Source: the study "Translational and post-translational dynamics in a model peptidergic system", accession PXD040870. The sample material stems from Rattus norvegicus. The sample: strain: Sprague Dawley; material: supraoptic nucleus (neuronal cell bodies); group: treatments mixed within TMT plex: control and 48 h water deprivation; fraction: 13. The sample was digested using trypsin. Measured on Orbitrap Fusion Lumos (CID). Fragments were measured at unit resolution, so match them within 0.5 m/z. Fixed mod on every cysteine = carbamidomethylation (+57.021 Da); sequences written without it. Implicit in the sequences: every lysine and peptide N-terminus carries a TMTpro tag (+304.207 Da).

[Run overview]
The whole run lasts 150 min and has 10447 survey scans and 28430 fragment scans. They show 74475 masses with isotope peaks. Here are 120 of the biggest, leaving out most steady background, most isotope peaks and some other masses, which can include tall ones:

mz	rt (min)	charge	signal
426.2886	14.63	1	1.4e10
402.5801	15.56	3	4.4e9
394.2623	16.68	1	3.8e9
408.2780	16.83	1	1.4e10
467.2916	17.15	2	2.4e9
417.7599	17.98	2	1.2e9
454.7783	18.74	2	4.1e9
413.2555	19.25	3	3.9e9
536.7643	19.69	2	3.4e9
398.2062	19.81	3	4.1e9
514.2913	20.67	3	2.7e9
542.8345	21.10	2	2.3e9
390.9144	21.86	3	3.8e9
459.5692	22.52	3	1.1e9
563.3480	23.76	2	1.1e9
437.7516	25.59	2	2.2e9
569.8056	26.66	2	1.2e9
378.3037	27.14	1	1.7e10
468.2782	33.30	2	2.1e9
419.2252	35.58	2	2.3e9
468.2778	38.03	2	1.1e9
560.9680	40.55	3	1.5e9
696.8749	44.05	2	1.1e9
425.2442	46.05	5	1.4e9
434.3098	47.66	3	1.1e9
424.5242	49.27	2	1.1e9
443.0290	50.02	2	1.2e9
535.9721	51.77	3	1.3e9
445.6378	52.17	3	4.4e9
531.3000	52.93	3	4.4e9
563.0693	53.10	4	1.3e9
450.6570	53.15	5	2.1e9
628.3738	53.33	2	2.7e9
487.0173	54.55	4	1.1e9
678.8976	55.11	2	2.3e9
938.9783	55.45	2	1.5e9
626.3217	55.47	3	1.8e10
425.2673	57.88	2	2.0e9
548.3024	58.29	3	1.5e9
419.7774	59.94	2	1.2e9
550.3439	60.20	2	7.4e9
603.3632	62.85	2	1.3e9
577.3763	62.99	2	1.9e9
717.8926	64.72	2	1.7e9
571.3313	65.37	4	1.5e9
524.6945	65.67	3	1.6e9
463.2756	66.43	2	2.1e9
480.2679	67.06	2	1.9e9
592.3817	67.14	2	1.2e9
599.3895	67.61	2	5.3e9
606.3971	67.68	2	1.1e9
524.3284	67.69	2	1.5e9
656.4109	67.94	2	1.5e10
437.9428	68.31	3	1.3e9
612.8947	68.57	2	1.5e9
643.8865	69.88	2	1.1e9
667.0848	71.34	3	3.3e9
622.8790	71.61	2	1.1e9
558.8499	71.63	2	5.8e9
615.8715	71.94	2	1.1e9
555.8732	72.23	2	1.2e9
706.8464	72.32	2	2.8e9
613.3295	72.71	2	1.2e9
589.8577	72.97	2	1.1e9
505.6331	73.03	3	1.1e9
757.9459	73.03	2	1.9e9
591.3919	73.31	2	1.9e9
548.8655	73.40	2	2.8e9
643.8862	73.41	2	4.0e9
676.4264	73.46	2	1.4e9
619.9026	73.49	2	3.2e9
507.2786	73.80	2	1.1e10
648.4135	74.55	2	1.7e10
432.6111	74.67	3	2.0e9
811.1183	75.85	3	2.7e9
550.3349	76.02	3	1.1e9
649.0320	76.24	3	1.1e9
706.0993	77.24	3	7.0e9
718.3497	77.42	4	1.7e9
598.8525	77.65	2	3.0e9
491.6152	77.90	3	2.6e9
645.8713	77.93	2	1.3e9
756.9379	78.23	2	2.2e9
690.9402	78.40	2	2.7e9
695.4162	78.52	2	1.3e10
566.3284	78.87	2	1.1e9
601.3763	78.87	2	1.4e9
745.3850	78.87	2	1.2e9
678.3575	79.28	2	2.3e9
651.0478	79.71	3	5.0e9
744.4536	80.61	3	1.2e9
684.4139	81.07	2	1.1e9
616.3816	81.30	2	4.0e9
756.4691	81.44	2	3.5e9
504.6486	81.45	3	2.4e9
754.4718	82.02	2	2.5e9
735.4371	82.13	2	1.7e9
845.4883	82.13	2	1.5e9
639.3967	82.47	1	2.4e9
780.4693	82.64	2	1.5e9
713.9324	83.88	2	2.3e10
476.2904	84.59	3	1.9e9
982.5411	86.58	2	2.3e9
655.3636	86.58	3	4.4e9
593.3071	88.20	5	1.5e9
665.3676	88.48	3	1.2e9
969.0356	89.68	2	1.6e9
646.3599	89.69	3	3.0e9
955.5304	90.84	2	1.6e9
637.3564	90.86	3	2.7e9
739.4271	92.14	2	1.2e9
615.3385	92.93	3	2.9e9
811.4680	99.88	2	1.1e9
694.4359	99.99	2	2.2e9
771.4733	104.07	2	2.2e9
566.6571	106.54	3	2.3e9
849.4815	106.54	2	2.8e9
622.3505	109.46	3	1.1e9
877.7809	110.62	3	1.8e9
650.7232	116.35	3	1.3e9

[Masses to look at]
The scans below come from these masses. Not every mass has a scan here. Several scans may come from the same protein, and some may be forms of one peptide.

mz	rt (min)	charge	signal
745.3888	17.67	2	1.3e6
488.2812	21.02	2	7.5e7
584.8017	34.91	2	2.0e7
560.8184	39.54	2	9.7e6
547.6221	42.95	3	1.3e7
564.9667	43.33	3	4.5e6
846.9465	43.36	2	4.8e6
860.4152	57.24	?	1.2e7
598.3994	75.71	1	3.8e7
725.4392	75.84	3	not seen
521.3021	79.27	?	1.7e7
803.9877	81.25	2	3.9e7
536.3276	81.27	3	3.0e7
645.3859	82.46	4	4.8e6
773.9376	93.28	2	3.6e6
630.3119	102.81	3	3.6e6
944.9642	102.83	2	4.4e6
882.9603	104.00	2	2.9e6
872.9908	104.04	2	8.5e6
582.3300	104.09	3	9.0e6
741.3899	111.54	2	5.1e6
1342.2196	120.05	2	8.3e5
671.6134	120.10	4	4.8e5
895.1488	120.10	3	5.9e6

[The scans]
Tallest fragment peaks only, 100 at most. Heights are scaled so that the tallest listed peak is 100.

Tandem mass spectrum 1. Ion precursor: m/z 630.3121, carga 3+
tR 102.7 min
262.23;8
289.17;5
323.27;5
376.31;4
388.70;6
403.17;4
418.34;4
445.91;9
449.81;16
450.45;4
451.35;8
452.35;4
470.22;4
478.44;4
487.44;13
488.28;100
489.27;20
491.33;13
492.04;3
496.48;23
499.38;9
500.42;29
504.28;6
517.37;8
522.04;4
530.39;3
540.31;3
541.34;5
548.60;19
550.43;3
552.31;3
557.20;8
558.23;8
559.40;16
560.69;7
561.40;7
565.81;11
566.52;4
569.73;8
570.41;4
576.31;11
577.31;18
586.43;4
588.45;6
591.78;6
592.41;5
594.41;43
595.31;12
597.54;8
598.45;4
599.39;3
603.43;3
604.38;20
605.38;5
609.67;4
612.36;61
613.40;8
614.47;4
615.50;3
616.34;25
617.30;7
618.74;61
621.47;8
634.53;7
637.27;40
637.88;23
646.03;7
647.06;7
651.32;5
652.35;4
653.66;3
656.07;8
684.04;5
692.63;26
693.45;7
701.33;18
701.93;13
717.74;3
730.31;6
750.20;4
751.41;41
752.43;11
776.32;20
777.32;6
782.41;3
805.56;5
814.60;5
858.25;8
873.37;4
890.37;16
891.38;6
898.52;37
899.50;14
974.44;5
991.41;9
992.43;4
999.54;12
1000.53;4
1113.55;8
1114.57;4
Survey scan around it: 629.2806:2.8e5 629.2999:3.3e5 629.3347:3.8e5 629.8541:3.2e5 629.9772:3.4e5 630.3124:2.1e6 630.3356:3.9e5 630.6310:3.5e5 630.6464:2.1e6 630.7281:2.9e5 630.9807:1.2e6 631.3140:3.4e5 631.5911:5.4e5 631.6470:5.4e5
Peak annotations: 262.23 -> y2, 388.70 -> y6 2+, 418.34 -> b1, 445.91 -> y7 2+, 470.22 -> y4-H2O, 488.28 -> y4, 491.33 -> b6-H2O 2+, 496.48 -> y8 2+, 500.42 -> b6 2+, 557.20 -> b7 2+, 569.73 -> y9 2+, 576.31 -> a3, 604.38 -> b3, 605.38 -> b3 iso1, 616.34 -> y5, 617.30 -> y5 iso1, 637.27 -> b8 2+, 751.41 -> b4, 752.43 -> b4 iso1, 776.32 -> y6, 777.32 -> y6 iso1, 858.25 -> b12 2+, 890.37 -> y7, 891.38 -> y7 iso1, 898.52 -> b5, 899.50 -> b5 iso1, 991.41 -> y8, 992.43 -> y8 iso1, 999.54 -> b6, 1000.53 -> b6 iso1, 1113.55 -> b7, 1114.57 -> b7 iso1
Possible identities:
1) LADFFTNCQPESR (near certain, 99%)

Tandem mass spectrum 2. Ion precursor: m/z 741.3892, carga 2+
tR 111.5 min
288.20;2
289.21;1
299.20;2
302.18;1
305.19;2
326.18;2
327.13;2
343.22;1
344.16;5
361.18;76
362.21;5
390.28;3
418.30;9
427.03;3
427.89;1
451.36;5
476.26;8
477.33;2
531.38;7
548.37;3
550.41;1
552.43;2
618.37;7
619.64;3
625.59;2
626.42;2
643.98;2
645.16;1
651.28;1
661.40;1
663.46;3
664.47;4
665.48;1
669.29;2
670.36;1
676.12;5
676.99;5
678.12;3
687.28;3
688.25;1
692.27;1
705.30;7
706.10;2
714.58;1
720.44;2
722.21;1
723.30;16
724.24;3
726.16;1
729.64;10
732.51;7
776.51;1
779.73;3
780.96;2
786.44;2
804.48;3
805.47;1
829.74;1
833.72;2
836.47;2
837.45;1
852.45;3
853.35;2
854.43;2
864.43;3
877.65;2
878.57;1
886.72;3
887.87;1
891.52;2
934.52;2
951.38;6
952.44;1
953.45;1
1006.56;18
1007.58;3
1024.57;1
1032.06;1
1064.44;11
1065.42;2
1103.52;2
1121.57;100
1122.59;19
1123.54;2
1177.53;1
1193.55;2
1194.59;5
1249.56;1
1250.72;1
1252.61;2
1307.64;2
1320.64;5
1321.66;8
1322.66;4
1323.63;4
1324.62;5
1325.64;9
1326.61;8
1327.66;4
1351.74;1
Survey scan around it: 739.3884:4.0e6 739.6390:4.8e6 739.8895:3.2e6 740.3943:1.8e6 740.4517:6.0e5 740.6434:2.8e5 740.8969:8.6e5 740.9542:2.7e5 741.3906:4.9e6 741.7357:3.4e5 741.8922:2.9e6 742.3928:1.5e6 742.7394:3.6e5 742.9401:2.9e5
Peak annotations: 344.16 -> y2-NH3, 361.18 -> y2, 362.21 -> y2 iso1, 390.28 -> a1, 418.30 -> b1, 531.38 -> b2, 618.37 -> b3, 732.51 -> precursor-H2O 2+, 786.44 -> b4-H2O, 804.48 -> b4, 805.47 -> b4 iso1, 864.43 -> y6, 951.38 -> y7, 952.44 -> y7 iso1, 1006.56 -> b6, 1007.58 -> b6 iso1, 1064.44 -> y8, 1065.42 -> y8 iso1, 1103.52 -> b7-H2O, 1121.57 -> b7, 1122.59 -> b7 iso1
Possible identities:
1) LLSWSDDWR (near certain, 99%)

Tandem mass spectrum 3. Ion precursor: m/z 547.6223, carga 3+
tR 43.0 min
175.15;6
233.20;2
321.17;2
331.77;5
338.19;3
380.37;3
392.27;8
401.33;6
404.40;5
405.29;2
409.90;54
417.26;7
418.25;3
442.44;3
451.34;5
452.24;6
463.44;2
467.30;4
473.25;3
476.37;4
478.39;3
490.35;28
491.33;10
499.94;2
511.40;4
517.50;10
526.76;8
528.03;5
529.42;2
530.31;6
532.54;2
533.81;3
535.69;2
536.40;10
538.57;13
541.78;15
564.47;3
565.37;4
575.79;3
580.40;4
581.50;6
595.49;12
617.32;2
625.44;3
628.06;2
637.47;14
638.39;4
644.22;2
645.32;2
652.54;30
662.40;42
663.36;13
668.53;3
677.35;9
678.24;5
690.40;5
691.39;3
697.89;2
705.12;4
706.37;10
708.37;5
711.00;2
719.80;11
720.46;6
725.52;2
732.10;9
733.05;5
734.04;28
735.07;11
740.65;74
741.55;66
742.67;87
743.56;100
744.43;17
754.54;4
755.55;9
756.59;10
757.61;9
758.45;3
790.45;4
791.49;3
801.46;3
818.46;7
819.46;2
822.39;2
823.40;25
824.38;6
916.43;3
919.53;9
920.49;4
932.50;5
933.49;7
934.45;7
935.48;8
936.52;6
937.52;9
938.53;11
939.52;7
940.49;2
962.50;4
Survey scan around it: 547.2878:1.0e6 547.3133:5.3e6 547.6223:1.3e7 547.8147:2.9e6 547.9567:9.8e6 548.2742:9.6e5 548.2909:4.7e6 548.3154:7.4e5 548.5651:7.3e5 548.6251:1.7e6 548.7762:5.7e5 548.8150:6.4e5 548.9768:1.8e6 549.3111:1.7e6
Peak annotations: 175.15 -> y1, 338.19 -> y2, 392.27 -> b1, 409.90 -> y6 2+, 452.24 -> y3, 490.35 -> b6 2+, 541.78 -> precursor-H2O 3+, 565.37 -> y4, 595.49 -> b8 2+, 652.54 -> b9 2+, 662.40 -> y5, 663.36 -> y5 iso1, 708.37 -> b4, 734.04 -> b10 2+, 818.46 -> y6, 819.46 -> y6 iso1, 823.40 -> b5, 824.38 -> b5 iso1, 933.49 -> y7
Possible identities:
1) SVGCDRPINYR (near certain, 99%)

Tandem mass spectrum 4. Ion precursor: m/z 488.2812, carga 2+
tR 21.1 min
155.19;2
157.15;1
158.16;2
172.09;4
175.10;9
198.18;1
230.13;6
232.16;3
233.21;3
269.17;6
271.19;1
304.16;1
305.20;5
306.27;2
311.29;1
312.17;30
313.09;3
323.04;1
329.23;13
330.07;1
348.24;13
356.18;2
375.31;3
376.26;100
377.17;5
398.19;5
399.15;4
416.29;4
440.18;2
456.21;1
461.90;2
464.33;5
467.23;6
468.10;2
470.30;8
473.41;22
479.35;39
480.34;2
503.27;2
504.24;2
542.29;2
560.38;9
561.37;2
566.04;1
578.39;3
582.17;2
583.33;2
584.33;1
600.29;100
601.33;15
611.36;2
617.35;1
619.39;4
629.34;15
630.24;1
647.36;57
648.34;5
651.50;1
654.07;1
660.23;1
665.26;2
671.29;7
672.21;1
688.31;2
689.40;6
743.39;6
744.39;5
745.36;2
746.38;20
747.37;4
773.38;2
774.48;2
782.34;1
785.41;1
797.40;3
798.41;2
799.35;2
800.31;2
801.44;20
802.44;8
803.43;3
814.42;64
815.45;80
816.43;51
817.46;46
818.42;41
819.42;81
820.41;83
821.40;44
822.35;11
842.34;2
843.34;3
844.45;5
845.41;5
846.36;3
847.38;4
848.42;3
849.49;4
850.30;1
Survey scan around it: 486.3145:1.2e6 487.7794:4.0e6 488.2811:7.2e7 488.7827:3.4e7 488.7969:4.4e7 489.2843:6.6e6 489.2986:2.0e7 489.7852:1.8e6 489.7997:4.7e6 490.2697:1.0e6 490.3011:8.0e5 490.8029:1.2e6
Peak annotations: 175.10 -> y1, 232.16 -> y2, 312.17 -> y3-NH3, 329.23 -> y3, 348.24 -> a1, 376.26 -> b1, 377.17 -> b1 iso1, 398.19 -> y4-H2O, 416.29 -> y4, 473.41 -> b2, 479.35 -> precursor-H2O 2+, 560.38 -> b3, 561.37 -> b3 iso1, 583.33 -> y6-NH3, 584.33 -> y6-NH3 iso1, 600.29 -> y6, 601.33 -> y6 iso1, 619.39 -> a4, 629.34 -> b4-H2O, 630.24 -> b4-H2O iso1, 647.36 -> b4, 648.34 -> b4 iso1, 801.44 -> b6, 802.44 -> b6 iso1
Possible identities:
1) APSSPGR (near certain, 99%)

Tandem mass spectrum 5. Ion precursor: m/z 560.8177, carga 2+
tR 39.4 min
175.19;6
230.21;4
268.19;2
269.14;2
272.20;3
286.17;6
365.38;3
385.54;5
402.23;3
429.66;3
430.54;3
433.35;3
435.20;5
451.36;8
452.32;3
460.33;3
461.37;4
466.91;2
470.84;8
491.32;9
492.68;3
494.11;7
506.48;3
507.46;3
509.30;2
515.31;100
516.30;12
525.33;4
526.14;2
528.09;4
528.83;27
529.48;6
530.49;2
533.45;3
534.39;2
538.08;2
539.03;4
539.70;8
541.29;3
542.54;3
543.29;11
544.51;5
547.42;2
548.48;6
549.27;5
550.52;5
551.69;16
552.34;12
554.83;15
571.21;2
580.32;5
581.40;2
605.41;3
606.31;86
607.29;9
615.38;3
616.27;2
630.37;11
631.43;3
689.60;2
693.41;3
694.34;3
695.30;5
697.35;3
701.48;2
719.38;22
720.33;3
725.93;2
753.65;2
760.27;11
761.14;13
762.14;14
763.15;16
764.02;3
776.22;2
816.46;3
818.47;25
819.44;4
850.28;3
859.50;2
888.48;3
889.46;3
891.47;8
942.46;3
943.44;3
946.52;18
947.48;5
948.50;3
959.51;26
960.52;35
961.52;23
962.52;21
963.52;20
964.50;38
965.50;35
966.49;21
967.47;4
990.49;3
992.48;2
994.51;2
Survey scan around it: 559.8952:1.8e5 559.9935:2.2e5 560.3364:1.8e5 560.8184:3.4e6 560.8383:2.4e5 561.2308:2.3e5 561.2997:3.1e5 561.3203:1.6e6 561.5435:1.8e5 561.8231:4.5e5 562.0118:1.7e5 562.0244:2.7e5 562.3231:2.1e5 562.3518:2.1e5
Peak annotations: 175.19 -> y1, 286.17 -> y2-NH3, 402.23 -> y3, 491.32 -> b2, 515.31 -> y4, 516.30 -> y4 iso1, 551.69 -> precursor-H2O 2+, 606.31 -> b3, 607.29 -> b3 iso1, 630.37 -> y5, 631.43 -> y5 iso1, 701.48 -> b4-H2O, 719.38 -> b4, 720.33 -> b4 iso1, 818.47 -> b5, 819.44 -> b5 iso1, 946.52 -> b6, 947.48 -> b6 iso1
Possible identities:
1) GEDIVQR (very likely, 95%)

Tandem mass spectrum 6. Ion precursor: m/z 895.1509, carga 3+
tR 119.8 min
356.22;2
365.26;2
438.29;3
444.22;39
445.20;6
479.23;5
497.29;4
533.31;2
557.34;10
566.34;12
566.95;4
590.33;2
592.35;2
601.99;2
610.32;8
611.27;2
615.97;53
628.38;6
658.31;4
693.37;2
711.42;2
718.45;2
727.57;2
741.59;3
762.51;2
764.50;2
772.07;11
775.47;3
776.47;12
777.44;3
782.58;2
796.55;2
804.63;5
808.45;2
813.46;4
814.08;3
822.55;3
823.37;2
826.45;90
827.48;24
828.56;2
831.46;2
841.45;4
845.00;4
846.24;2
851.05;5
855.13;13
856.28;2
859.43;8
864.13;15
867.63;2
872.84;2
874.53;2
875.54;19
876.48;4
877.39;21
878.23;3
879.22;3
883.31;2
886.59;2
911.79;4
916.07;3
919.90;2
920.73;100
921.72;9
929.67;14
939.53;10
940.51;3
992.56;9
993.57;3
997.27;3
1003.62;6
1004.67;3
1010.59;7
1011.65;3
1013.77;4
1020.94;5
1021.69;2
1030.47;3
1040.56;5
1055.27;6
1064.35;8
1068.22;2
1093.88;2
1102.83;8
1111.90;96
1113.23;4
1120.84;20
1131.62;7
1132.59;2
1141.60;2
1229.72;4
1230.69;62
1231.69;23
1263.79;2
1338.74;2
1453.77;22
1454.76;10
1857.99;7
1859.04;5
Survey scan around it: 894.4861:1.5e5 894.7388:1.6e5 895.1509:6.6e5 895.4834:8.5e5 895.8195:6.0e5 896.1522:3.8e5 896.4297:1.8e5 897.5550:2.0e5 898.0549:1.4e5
Peak annotations: 444.22 -> y5, 445.20 -> y5 iso1, 533.31 -> b2, 557.34 -> y6, 566.34 -> b7 2+, 590.33 -> b3, 615.97 -> b8 2+, 658.31 -> y7, 772.07 -> b11 2+, 776.47 -> b4, 777.44 -> b4 iso1, 808.45 -> y9-H2O, 813.46 -> b12-H2O 2+, 822.55 -> b12 2+, 826.45 -> y9, 827.48 -> y9 iso1, 864.13 -> b13-H2O 2+, 875.54 -> b5, 876.48 -> b5 iso1, 920.73 -> b14-H2O 2+, 929.67 -> b14 2+, 939.53 -> y10, 940.51 -> y10 iso1, 1003.62 -> b6, 1040.56 -> y11, 1064.35 -> b17 2+, 1111.90 -> b18-H2O 2+, 1120.84 -> b18 2+, 1131.62 -> b7, 1132.59 -> b7 iso1, 1141.60 -> y12, 1230.69 -> b8, 1231.69 -> b8 iso1, 1338.74 -> y14-H2O, 1453.77 -> y15, 1454.76 -> y15 iso1, 1857.99 -> b14, 1859.04 -> b14 iso1
Possible identities:
1) EVGWVQQVPNTTTLPATLPSSGP (near certain, 99%)

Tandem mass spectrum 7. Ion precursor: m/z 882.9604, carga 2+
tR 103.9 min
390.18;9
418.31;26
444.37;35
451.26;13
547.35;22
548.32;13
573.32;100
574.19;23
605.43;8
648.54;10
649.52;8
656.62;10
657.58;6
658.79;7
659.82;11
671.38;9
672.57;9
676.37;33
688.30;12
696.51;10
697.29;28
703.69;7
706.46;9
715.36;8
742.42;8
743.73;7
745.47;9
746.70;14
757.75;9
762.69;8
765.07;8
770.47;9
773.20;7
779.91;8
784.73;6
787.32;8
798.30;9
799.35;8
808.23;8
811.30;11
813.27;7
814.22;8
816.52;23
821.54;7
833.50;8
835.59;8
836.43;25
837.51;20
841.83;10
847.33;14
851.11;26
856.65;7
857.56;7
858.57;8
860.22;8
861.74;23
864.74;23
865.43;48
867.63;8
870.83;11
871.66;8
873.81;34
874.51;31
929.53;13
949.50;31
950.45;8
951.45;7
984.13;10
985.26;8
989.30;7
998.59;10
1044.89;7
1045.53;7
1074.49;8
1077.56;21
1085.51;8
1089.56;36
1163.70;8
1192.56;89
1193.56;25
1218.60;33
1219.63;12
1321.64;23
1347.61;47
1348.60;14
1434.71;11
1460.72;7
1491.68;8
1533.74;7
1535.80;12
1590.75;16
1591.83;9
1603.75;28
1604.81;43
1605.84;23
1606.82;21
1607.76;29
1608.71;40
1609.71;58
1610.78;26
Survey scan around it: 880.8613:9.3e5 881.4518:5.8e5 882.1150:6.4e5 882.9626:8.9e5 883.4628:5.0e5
Peak annotations: 418.31 -> b1, 444.37 -> y4, 547.35 -> b2, 573.32 -> y5, 574.19 -> y5 iso1, 648.54 -> a3, 671.38 -> y6-NH3, 676.37 -> b3, 688.30 -> y6, 816.52 -> y7, 836.43 -> b4, 873.81 -> precursor-H2O 2+, 929.53 -> y8, 949.50 -> b5, 950.45 -> b5 iso1, 1077.56 -> b6, 1089.56 -> y9, 1192.56 -> b7, 1193.56 -> b7 iso1, 1218.60 -> y10, 1219.63 -> y10 iso1, 1321.64 -> b8, 1347.61 -> y11, 1348.60 -> y11 iso1, 1434.71 -> b9, 1491.68 -> b10, 1590.75 -> b11, 1591.83 -> b11 iso1
Possible identities:
1) LEECIQDELGVR (near certain, 99%)

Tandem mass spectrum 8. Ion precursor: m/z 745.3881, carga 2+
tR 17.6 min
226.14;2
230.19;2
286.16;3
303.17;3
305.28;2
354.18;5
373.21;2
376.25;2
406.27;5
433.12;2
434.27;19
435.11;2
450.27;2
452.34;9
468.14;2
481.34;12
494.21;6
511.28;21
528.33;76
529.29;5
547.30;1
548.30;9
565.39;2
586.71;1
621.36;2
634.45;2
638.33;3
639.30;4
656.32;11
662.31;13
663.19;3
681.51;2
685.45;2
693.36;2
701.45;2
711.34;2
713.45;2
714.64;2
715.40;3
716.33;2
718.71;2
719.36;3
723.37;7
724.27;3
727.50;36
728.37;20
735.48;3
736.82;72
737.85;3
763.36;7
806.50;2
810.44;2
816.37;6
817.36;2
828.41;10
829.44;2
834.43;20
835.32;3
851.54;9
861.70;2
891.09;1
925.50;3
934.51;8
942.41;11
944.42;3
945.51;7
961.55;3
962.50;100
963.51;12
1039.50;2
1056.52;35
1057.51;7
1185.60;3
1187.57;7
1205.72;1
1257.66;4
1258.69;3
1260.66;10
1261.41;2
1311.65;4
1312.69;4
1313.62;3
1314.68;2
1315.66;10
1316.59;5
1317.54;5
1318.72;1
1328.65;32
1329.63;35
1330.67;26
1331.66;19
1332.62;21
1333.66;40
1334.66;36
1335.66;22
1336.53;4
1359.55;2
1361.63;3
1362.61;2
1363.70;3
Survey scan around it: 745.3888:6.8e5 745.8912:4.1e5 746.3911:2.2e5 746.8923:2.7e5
Peak annotations: 286.16 -> y2-NH3, 303.17 -> y2, 406.27 -> a1, 434.27 -> b1, 435.11 -> b1 iso1, 511.28 -> y4-NH3, 528.33 -> y4, 529.29 -> y4 iso1, 548.30 -> b2, 634.45 -> a3, 638.33 -> y5-H2O, 639.30 -> y5-NH3, 656.32 -> y5, 662.31 -> b3, 663.19 -> b3 iso1, 727.50 -> y6, 728.37 -> y6 iso1, 735.48 -> a4, 736.82 -> precursor-H2O 2+, 763.36 -> b4, 810.44 -> y7-H2O, 816.37 -> b5-H2O, 828.41 -> y7, 829.44 -> y7 iso1, 834.43 -> b5, 835.32 -> b5 iso1, 925.50 -> y8-NH3, 934.51 -> a6, 942.41 -> y8, 944.42 -> b6-H2O, 945.51 -> b6-NH3, 962.50 -> b6, 963.51 -> b6 iso1, 1039.50 -> y9-NH3, 1056.52 -> y9, 1057.51 -> y9 iso1, 1187.57 -> b8, 1315.66 -> b9, 1316.59 -> b9 iso1
Possible identities:
1) ENNTAQPQQR (near certain, 99%)

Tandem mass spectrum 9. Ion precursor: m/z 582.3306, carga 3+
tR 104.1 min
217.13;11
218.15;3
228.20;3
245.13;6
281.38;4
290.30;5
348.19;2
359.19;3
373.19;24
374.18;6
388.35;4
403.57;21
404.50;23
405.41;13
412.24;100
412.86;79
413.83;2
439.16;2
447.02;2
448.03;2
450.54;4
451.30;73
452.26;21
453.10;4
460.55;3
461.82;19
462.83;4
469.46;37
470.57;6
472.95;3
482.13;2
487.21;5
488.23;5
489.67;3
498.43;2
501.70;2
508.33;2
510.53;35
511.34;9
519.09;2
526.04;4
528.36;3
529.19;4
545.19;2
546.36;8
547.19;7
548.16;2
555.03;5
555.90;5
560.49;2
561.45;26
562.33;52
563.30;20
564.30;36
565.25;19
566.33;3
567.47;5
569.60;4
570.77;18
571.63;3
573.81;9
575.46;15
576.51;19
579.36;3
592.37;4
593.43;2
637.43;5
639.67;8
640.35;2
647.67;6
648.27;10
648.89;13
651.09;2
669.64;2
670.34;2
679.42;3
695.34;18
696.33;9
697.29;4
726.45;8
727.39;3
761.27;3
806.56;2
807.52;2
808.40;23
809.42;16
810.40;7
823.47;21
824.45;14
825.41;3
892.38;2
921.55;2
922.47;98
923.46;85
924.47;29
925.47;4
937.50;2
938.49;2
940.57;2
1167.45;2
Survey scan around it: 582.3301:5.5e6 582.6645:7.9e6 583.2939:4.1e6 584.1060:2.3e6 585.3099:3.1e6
Peak annotations: 412.24 -> y4 2+, 451.30 -> y1, 452.26 -> y1 iso1, 461.82 -> b5 2+, 469.46 -> y5 2+, 510.53 -> b6 2+, 526.04 -> y6 2+, 546.36 -> b2-H2O, 561.45 -> y2-H2O, 562.33 -> y2-NH3, 563.30 -> y2-NH3 iso1, 564.30 -> b2, 576.51 -> precursor-H2O 3+, 579.36 -> y2, 648.27 -> b8 2+, 695.34 -> b3, 696.33 -> b3 iso1, 726.45 -> y3, 727.39 -> y3 iso1, 808.40 -> b4, 809.42 -> b4 iso1, 823.47 -> y4, 824.45 -> y4 iso1, 922.47 -> b5, 937.50 -> y5
Possible identities:
1) VCMLNPFQK (near certain, 99%)

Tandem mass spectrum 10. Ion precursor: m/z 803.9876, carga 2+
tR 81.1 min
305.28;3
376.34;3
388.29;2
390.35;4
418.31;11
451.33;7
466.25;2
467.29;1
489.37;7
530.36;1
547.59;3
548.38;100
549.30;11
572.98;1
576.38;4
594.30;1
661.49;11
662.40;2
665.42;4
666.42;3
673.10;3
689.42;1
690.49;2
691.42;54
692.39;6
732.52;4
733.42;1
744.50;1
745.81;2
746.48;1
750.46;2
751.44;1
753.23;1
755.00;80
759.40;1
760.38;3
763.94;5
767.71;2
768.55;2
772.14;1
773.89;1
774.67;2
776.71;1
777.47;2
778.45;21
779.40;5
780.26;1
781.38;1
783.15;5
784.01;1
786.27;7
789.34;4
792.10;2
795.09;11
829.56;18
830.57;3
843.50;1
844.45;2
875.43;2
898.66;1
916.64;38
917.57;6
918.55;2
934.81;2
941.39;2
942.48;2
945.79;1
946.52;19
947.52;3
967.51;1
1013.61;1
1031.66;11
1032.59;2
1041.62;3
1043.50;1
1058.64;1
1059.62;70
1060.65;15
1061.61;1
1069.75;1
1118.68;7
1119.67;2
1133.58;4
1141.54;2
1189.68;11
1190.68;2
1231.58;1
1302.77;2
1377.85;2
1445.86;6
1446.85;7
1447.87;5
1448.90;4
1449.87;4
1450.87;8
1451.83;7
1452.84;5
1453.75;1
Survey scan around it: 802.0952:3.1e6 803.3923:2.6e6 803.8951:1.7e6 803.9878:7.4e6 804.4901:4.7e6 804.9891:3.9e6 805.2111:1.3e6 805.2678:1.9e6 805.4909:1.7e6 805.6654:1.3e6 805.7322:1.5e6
Peak annotations: 390.35 -> a1, 418.31 -> b1, 451.33 -> y1, 489.37 -> b2, 548.38 -> y2 or a3, 576.38 -> b3, 661.49 -> y3, 662.40 -> y3 iso1, 691.42 -> b4, 692.39 -> b4 iso1, 732.52 -> y4, 733.42 -> y4 iso1, 760.38 -> b5-H2O, 778.45 -> b5, 779.40 -> b5 iso1, 795.09 -> precursor-H2O 2+, 829.56 -> y5, 830.57 -> y5 iso1, 916.64 -> y6, 917.57 -> y6 iso1, 946.52 -> b7, 947.52 -> b7 iso1, 1031.66 -> y7, 1032.59 -> y7 iso1, 1041.62 -> b8-H2O, 1059.62 -> b8, 1060.65 -> b8 iso1, 1118.68 -> y8, 1119.67 -> y8 iso1, 1189.68 -> y9, 1190.68 -> y9 iso1
Possible identities:
1) LASDSPALPK (near certain, 99%)

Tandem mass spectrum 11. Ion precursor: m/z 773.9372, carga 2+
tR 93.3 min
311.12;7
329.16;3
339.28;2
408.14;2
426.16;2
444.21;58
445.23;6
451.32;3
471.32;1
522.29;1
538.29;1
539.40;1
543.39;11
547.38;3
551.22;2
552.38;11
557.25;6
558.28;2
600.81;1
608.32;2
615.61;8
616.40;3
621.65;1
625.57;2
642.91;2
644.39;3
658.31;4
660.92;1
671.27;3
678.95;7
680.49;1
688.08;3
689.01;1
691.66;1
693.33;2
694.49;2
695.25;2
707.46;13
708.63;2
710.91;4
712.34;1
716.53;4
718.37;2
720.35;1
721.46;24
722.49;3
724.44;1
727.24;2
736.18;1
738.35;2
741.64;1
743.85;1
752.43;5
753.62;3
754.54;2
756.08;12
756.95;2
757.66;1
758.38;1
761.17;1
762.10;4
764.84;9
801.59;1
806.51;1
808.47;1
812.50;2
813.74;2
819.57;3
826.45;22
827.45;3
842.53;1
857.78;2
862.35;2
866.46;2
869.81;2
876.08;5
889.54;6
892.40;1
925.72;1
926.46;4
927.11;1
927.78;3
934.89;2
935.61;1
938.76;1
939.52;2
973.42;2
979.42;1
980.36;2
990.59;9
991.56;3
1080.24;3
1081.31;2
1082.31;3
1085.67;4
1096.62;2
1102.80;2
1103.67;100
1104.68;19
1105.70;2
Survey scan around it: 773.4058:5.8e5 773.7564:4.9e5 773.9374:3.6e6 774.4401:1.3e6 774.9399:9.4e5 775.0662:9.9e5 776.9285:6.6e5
Against scan 6, this peptide measures about 1136.57 Da lighter. The peaks in common include that scan's y5, y6, y7 and y9. Moved by the same mass: scan 6's b14 to 721.46 (b4 here).
Peak annotations: 329.16 -> y4-H2O, 444.21 -> y5, 445.23 -> y5 iso1, 557.25 -> y6, 558.28 -> y6 iso1, 658.31 -> y7, 721.46 -> b4, 722.49 -> b4 iso1, 764.84 -> precursor-H2O 2+, 826.45 -> y9, 827.45 -> y9 iso1, 889.54 -> b6, 990.59 -> b7, 991.56 -> b7 iso1, 1085.67 -> b8-H2O, 1103.67 -> b8, 1104.68 -> b8 iso1
Possible identities:
1) TTTLPATLPSSGP (very likely, 90%)

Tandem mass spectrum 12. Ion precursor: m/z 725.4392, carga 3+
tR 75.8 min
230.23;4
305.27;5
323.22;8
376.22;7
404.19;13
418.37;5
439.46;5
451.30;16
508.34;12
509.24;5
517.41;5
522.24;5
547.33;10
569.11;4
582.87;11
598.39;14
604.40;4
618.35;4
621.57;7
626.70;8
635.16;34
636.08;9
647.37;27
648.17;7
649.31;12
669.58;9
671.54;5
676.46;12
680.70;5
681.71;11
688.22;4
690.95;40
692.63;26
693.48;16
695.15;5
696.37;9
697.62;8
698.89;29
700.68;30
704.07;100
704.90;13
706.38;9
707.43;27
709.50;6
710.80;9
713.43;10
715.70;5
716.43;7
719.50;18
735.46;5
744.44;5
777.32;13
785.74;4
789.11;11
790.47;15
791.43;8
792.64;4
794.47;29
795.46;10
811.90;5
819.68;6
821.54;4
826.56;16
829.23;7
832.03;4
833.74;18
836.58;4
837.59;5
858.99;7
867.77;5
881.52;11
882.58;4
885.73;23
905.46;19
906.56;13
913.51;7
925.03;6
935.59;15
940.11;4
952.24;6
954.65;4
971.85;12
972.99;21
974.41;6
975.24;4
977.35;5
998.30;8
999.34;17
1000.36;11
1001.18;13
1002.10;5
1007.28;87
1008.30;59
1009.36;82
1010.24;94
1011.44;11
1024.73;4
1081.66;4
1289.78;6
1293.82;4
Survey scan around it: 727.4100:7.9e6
Peak annotations: 451.30 -> y1, 547.33 -> b4 2+, 582.87 -> b5 2+, 598.39 -> y2, 647.37 -> b6 2+, 690.95 -> b7 2+, 709.50 -> a1, 789.11 -> b9 2+, 794.47 -> y4, 795.46 -> y4 iso1, 836.58 -> b2, 881.52 -> y5, 882.58 -> y5 iso1, 1081.66 -> y7, 1293.82 -> b6
Possible identities:
1) KVQEAESPVFK (near certain, 99%)

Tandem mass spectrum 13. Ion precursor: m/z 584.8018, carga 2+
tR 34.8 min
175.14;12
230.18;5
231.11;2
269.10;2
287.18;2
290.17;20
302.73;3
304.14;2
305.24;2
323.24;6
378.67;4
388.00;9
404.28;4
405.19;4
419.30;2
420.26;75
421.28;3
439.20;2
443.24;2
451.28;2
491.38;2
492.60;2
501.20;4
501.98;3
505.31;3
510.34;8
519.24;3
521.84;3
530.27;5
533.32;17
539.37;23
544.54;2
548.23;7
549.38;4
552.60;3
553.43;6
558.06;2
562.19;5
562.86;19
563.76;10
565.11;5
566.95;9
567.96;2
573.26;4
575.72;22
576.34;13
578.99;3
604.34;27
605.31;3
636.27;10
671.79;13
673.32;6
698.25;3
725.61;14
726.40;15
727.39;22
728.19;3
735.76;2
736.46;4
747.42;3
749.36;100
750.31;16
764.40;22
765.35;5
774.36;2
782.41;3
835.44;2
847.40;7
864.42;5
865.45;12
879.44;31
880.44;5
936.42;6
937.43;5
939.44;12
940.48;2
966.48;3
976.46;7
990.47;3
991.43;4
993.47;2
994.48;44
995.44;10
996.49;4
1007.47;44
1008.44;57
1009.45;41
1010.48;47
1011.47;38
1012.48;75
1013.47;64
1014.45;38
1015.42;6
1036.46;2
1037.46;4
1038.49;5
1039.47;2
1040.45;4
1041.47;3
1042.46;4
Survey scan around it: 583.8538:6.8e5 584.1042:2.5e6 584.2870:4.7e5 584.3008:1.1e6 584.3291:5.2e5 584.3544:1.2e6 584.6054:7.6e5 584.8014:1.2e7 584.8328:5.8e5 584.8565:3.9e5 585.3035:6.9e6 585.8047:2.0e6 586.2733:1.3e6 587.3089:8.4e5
Peak annotations: 175.14 -> y1, 287.18 -> y2-NH3, 304.14 -> y2, 405.19 -> y3, 420.26 -> b1, 421.28 -> b1 iso1, 505.31 -> a2, 533.32 -> b2, 548.23 -> y4-NH3, 575.72 -> precursor-H2O 2+, 604.34 -> b3, 605.31 -> b3 iso1, 636.27 -> y5, 749.36 -> y6, 750.31 -> y6 iso1, 764.40 -> b4, 765.35 -> b4 iso1, 847.40 -> b5-H2O, 865.45 -> b5, 966.48 -> a6, 976.46 -> b6-H2O, 994.48 -> b6, 995.44 -> b6 iso1
Possible identities:
1) DIACTER (near certain, 99%)

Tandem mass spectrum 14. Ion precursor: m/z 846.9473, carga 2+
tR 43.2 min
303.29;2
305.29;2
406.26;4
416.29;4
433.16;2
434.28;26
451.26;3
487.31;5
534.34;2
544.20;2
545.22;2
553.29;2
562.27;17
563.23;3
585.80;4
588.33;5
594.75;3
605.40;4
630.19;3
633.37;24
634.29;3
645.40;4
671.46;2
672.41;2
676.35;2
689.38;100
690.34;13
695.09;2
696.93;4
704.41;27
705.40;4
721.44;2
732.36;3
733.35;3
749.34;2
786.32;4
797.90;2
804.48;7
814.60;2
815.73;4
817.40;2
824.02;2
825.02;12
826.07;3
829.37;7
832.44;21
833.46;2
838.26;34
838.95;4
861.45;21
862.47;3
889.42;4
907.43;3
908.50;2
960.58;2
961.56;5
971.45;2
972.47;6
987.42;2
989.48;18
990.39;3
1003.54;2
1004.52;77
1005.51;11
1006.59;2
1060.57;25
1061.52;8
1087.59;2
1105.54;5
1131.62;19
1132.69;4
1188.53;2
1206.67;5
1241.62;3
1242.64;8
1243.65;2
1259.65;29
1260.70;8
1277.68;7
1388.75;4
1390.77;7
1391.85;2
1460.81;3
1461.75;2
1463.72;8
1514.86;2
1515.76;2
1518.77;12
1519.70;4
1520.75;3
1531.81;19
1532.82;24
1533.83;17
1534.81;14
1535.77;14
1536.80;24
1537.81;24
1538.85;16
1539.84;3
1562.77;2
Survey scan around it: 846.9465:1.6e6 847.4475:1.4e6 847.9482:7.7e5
Peak annotations: 406.26 -> a1, 416.29 -> y3, 434.28 -> b1, 487.31 -> y4, 534.34 -> a2, 562.27 -> b2, 563.23 -> b2 iso1, 588.33 -> y5, 605.40 -> a3, 633.37 -> b3, 634.29 -> b3 iso1, 671.46 -> y6-H2O, 689.38 -> y6, 690.34 -> y6 iso1, 704.41 -> b4, 705.40 -> b4 iso1, 832.44 -> b5, 833.46 -> b5 iso1, 838.26 -> precursor-H2O 2+, 861.45 -> y8, 862.47 -> y8 iso1, 889.42 -> b6, 972.47 -> y9-NH3, 989.48 -> y9, 990.39 -> y9 iso1, 1004.52 -> b7, 1005.51 -> b7 iso1, 1060.57 -> y10, 1061.52 -> y10 iso1, 1087.59 -> b8-H2O, 1105.54 -> b8, 1131.62 -> y11, 1132.69 -> y11 iso1, 1188.53 -> b9-H2O, 1206.67 -> b9, 1241.62 -> y12-H2O, 1242.64 -> y12-NH3, 1243.65 -> y12-NH3 iso1, 1259.65 -> y12, 1277.68 -> b10, 1390.77 -> b11, 1391.85 -> b11 iso1, 1518.77 -> b12, 1519.70 -> b12 iso1
Possible identities:
1) EQAAQGDTTALQR (near certain, 99%)

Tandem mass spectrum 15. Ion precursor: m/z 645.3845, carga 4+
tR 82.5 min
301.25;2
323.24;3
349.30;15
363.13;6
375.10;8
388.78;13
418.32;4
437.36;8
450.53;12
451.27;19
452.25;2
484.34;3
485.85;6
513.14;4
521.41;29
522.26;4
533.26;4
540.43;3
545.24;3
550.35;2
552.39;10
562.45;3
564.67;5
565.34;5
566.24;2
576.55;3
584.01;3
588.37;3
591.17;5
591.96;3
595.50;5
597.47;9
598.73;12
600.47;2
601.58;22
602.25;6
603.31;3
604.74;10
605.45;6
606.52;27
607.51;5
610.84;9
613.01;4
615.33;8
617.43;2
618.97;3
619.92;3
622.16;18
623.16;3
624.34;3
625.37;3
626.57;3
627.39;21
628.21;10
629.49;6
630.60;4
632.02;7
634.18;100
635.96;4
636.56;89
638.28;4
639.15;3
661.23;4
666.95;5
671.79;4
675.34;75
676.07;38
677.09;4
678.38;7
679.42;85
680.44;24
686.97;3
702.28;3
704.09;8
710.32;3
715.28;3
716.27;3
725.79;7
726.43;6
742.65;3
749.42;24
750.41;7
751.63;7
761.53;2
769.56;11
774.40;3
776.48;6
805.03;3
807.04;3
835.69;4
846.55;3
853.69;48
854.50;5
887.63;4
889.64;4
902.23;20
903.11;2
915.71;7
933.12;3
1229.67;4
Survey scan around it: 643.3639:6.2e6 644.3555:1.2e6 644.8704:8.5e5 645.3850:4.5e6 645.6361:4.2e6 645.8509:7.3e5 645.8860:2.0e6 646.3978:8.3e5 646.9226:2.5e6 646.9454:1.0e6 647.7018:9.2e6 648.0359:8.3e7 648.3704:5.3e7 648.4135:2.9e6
Peak annotations: 375.10 -> y4 2+, 388.78 -> b4 2+, 418.32 -> b1, 451.27 -> y1, 452.25 -> y1 iso1, 521.41 -> b7 2+, 606.52 -> b9-H2O 2+, 615.33 -> b9 2+, 634.18 -> y13 3+, 675.34 -> y7 2+, 679.42 -> b3, 680.44 -> b3 iso1, 749.42 -> y4, 750.41 -> y4 iso1, 769.56 -> y9 2+, 776.48 -> b4, 853.69 -> y11 2+, 902.23 -> y12 2+, 1229.67 -> b9
Possible identities:
1) LFNPPPASTPAKPSNK (near certain, 99%)

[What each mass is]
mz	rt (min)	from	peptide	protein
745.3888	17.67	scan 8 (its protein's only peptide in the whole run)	ENNTAQPQQR	Fkbpl (rests on one peptide)
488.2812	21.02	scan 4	APSSPGR	Hepacam
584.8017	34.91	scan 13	DIACTER	Gfra1
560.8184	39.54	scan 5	GEDIVQR	Utrn
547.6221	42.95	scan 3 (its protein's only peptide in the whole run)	SVGCDRPINYR	Ptgr3 (rests on one peptide)
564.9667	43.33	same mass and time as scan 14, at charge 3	EQAAQGDTTALQR	Utrn
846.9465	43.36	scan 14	EQAAQGDTTALQR	Utrn
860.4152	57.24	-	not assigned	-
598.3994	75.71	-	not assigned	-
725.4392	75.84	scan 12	KVQEAESPVFK	Slc20a2
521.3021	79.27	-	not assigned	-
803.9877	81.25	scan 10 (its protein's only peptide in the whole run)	LASDSPALPK	Psmd9 (rests on one peptide)
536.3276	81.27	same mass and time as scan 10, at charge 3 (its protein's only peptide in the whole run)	LASDSPALPK	Psmd9 (rests on one peptide)
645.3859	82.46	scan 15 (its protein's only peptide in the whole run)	LFNPPPASTPAKPSNK	Tapt1 (rests on one peptide)
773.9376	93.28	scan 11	TTTLPATLPSSGP	Cygb
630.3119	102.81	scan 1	LADFFTNCQPESR	Gfra1
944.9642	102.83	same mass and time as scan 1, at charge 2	LADFFTNCQPESR	Gfra1
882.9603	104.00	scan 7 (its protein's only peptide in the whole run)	LEECIQDELGVR	Rmdn2 (rests on one peptide)
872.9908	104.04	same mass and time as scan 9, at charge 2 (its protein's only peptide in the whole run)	VCMLNPFQK	Ednrb (rests on one peptide)
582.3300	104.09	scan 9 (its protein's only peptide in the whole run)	VCMLNPFQK	Ednrb (rests on one peptide)
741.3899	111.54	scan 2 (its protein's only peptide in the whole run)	LLSWSDDWR	Nt5c (rests on one peptide)
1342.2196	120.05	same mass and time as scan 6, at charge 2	EVGWVQQVPNTTTLPATLPSSGP	Cygb
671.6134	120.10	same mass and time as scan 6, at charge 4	EVGWVQQVPNTTTLPATLPSSGP	Cygb
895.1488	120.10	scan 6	EVGWVQQVPNTTTLPATLPSSGP	Cygb

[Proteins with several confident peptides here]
- Scans 1 and 13: 2 peptides of GDNF family receptor alpha-1 (Gfra1, Q62997). These scans cover residues 218-224 and 260-272 of its 468 residues.
- Scans 5 and 14: 2 peptides of Utrophin (Utrn, G3V7L1). These scans cover residues 1042-1054 and 2029-2035 of its 3419 residues.
- Scans 6 and 11: 2 peptides of Cytoglobin (Cygb, Q921A4). These scans cover residues 168-190 of its 190 residues.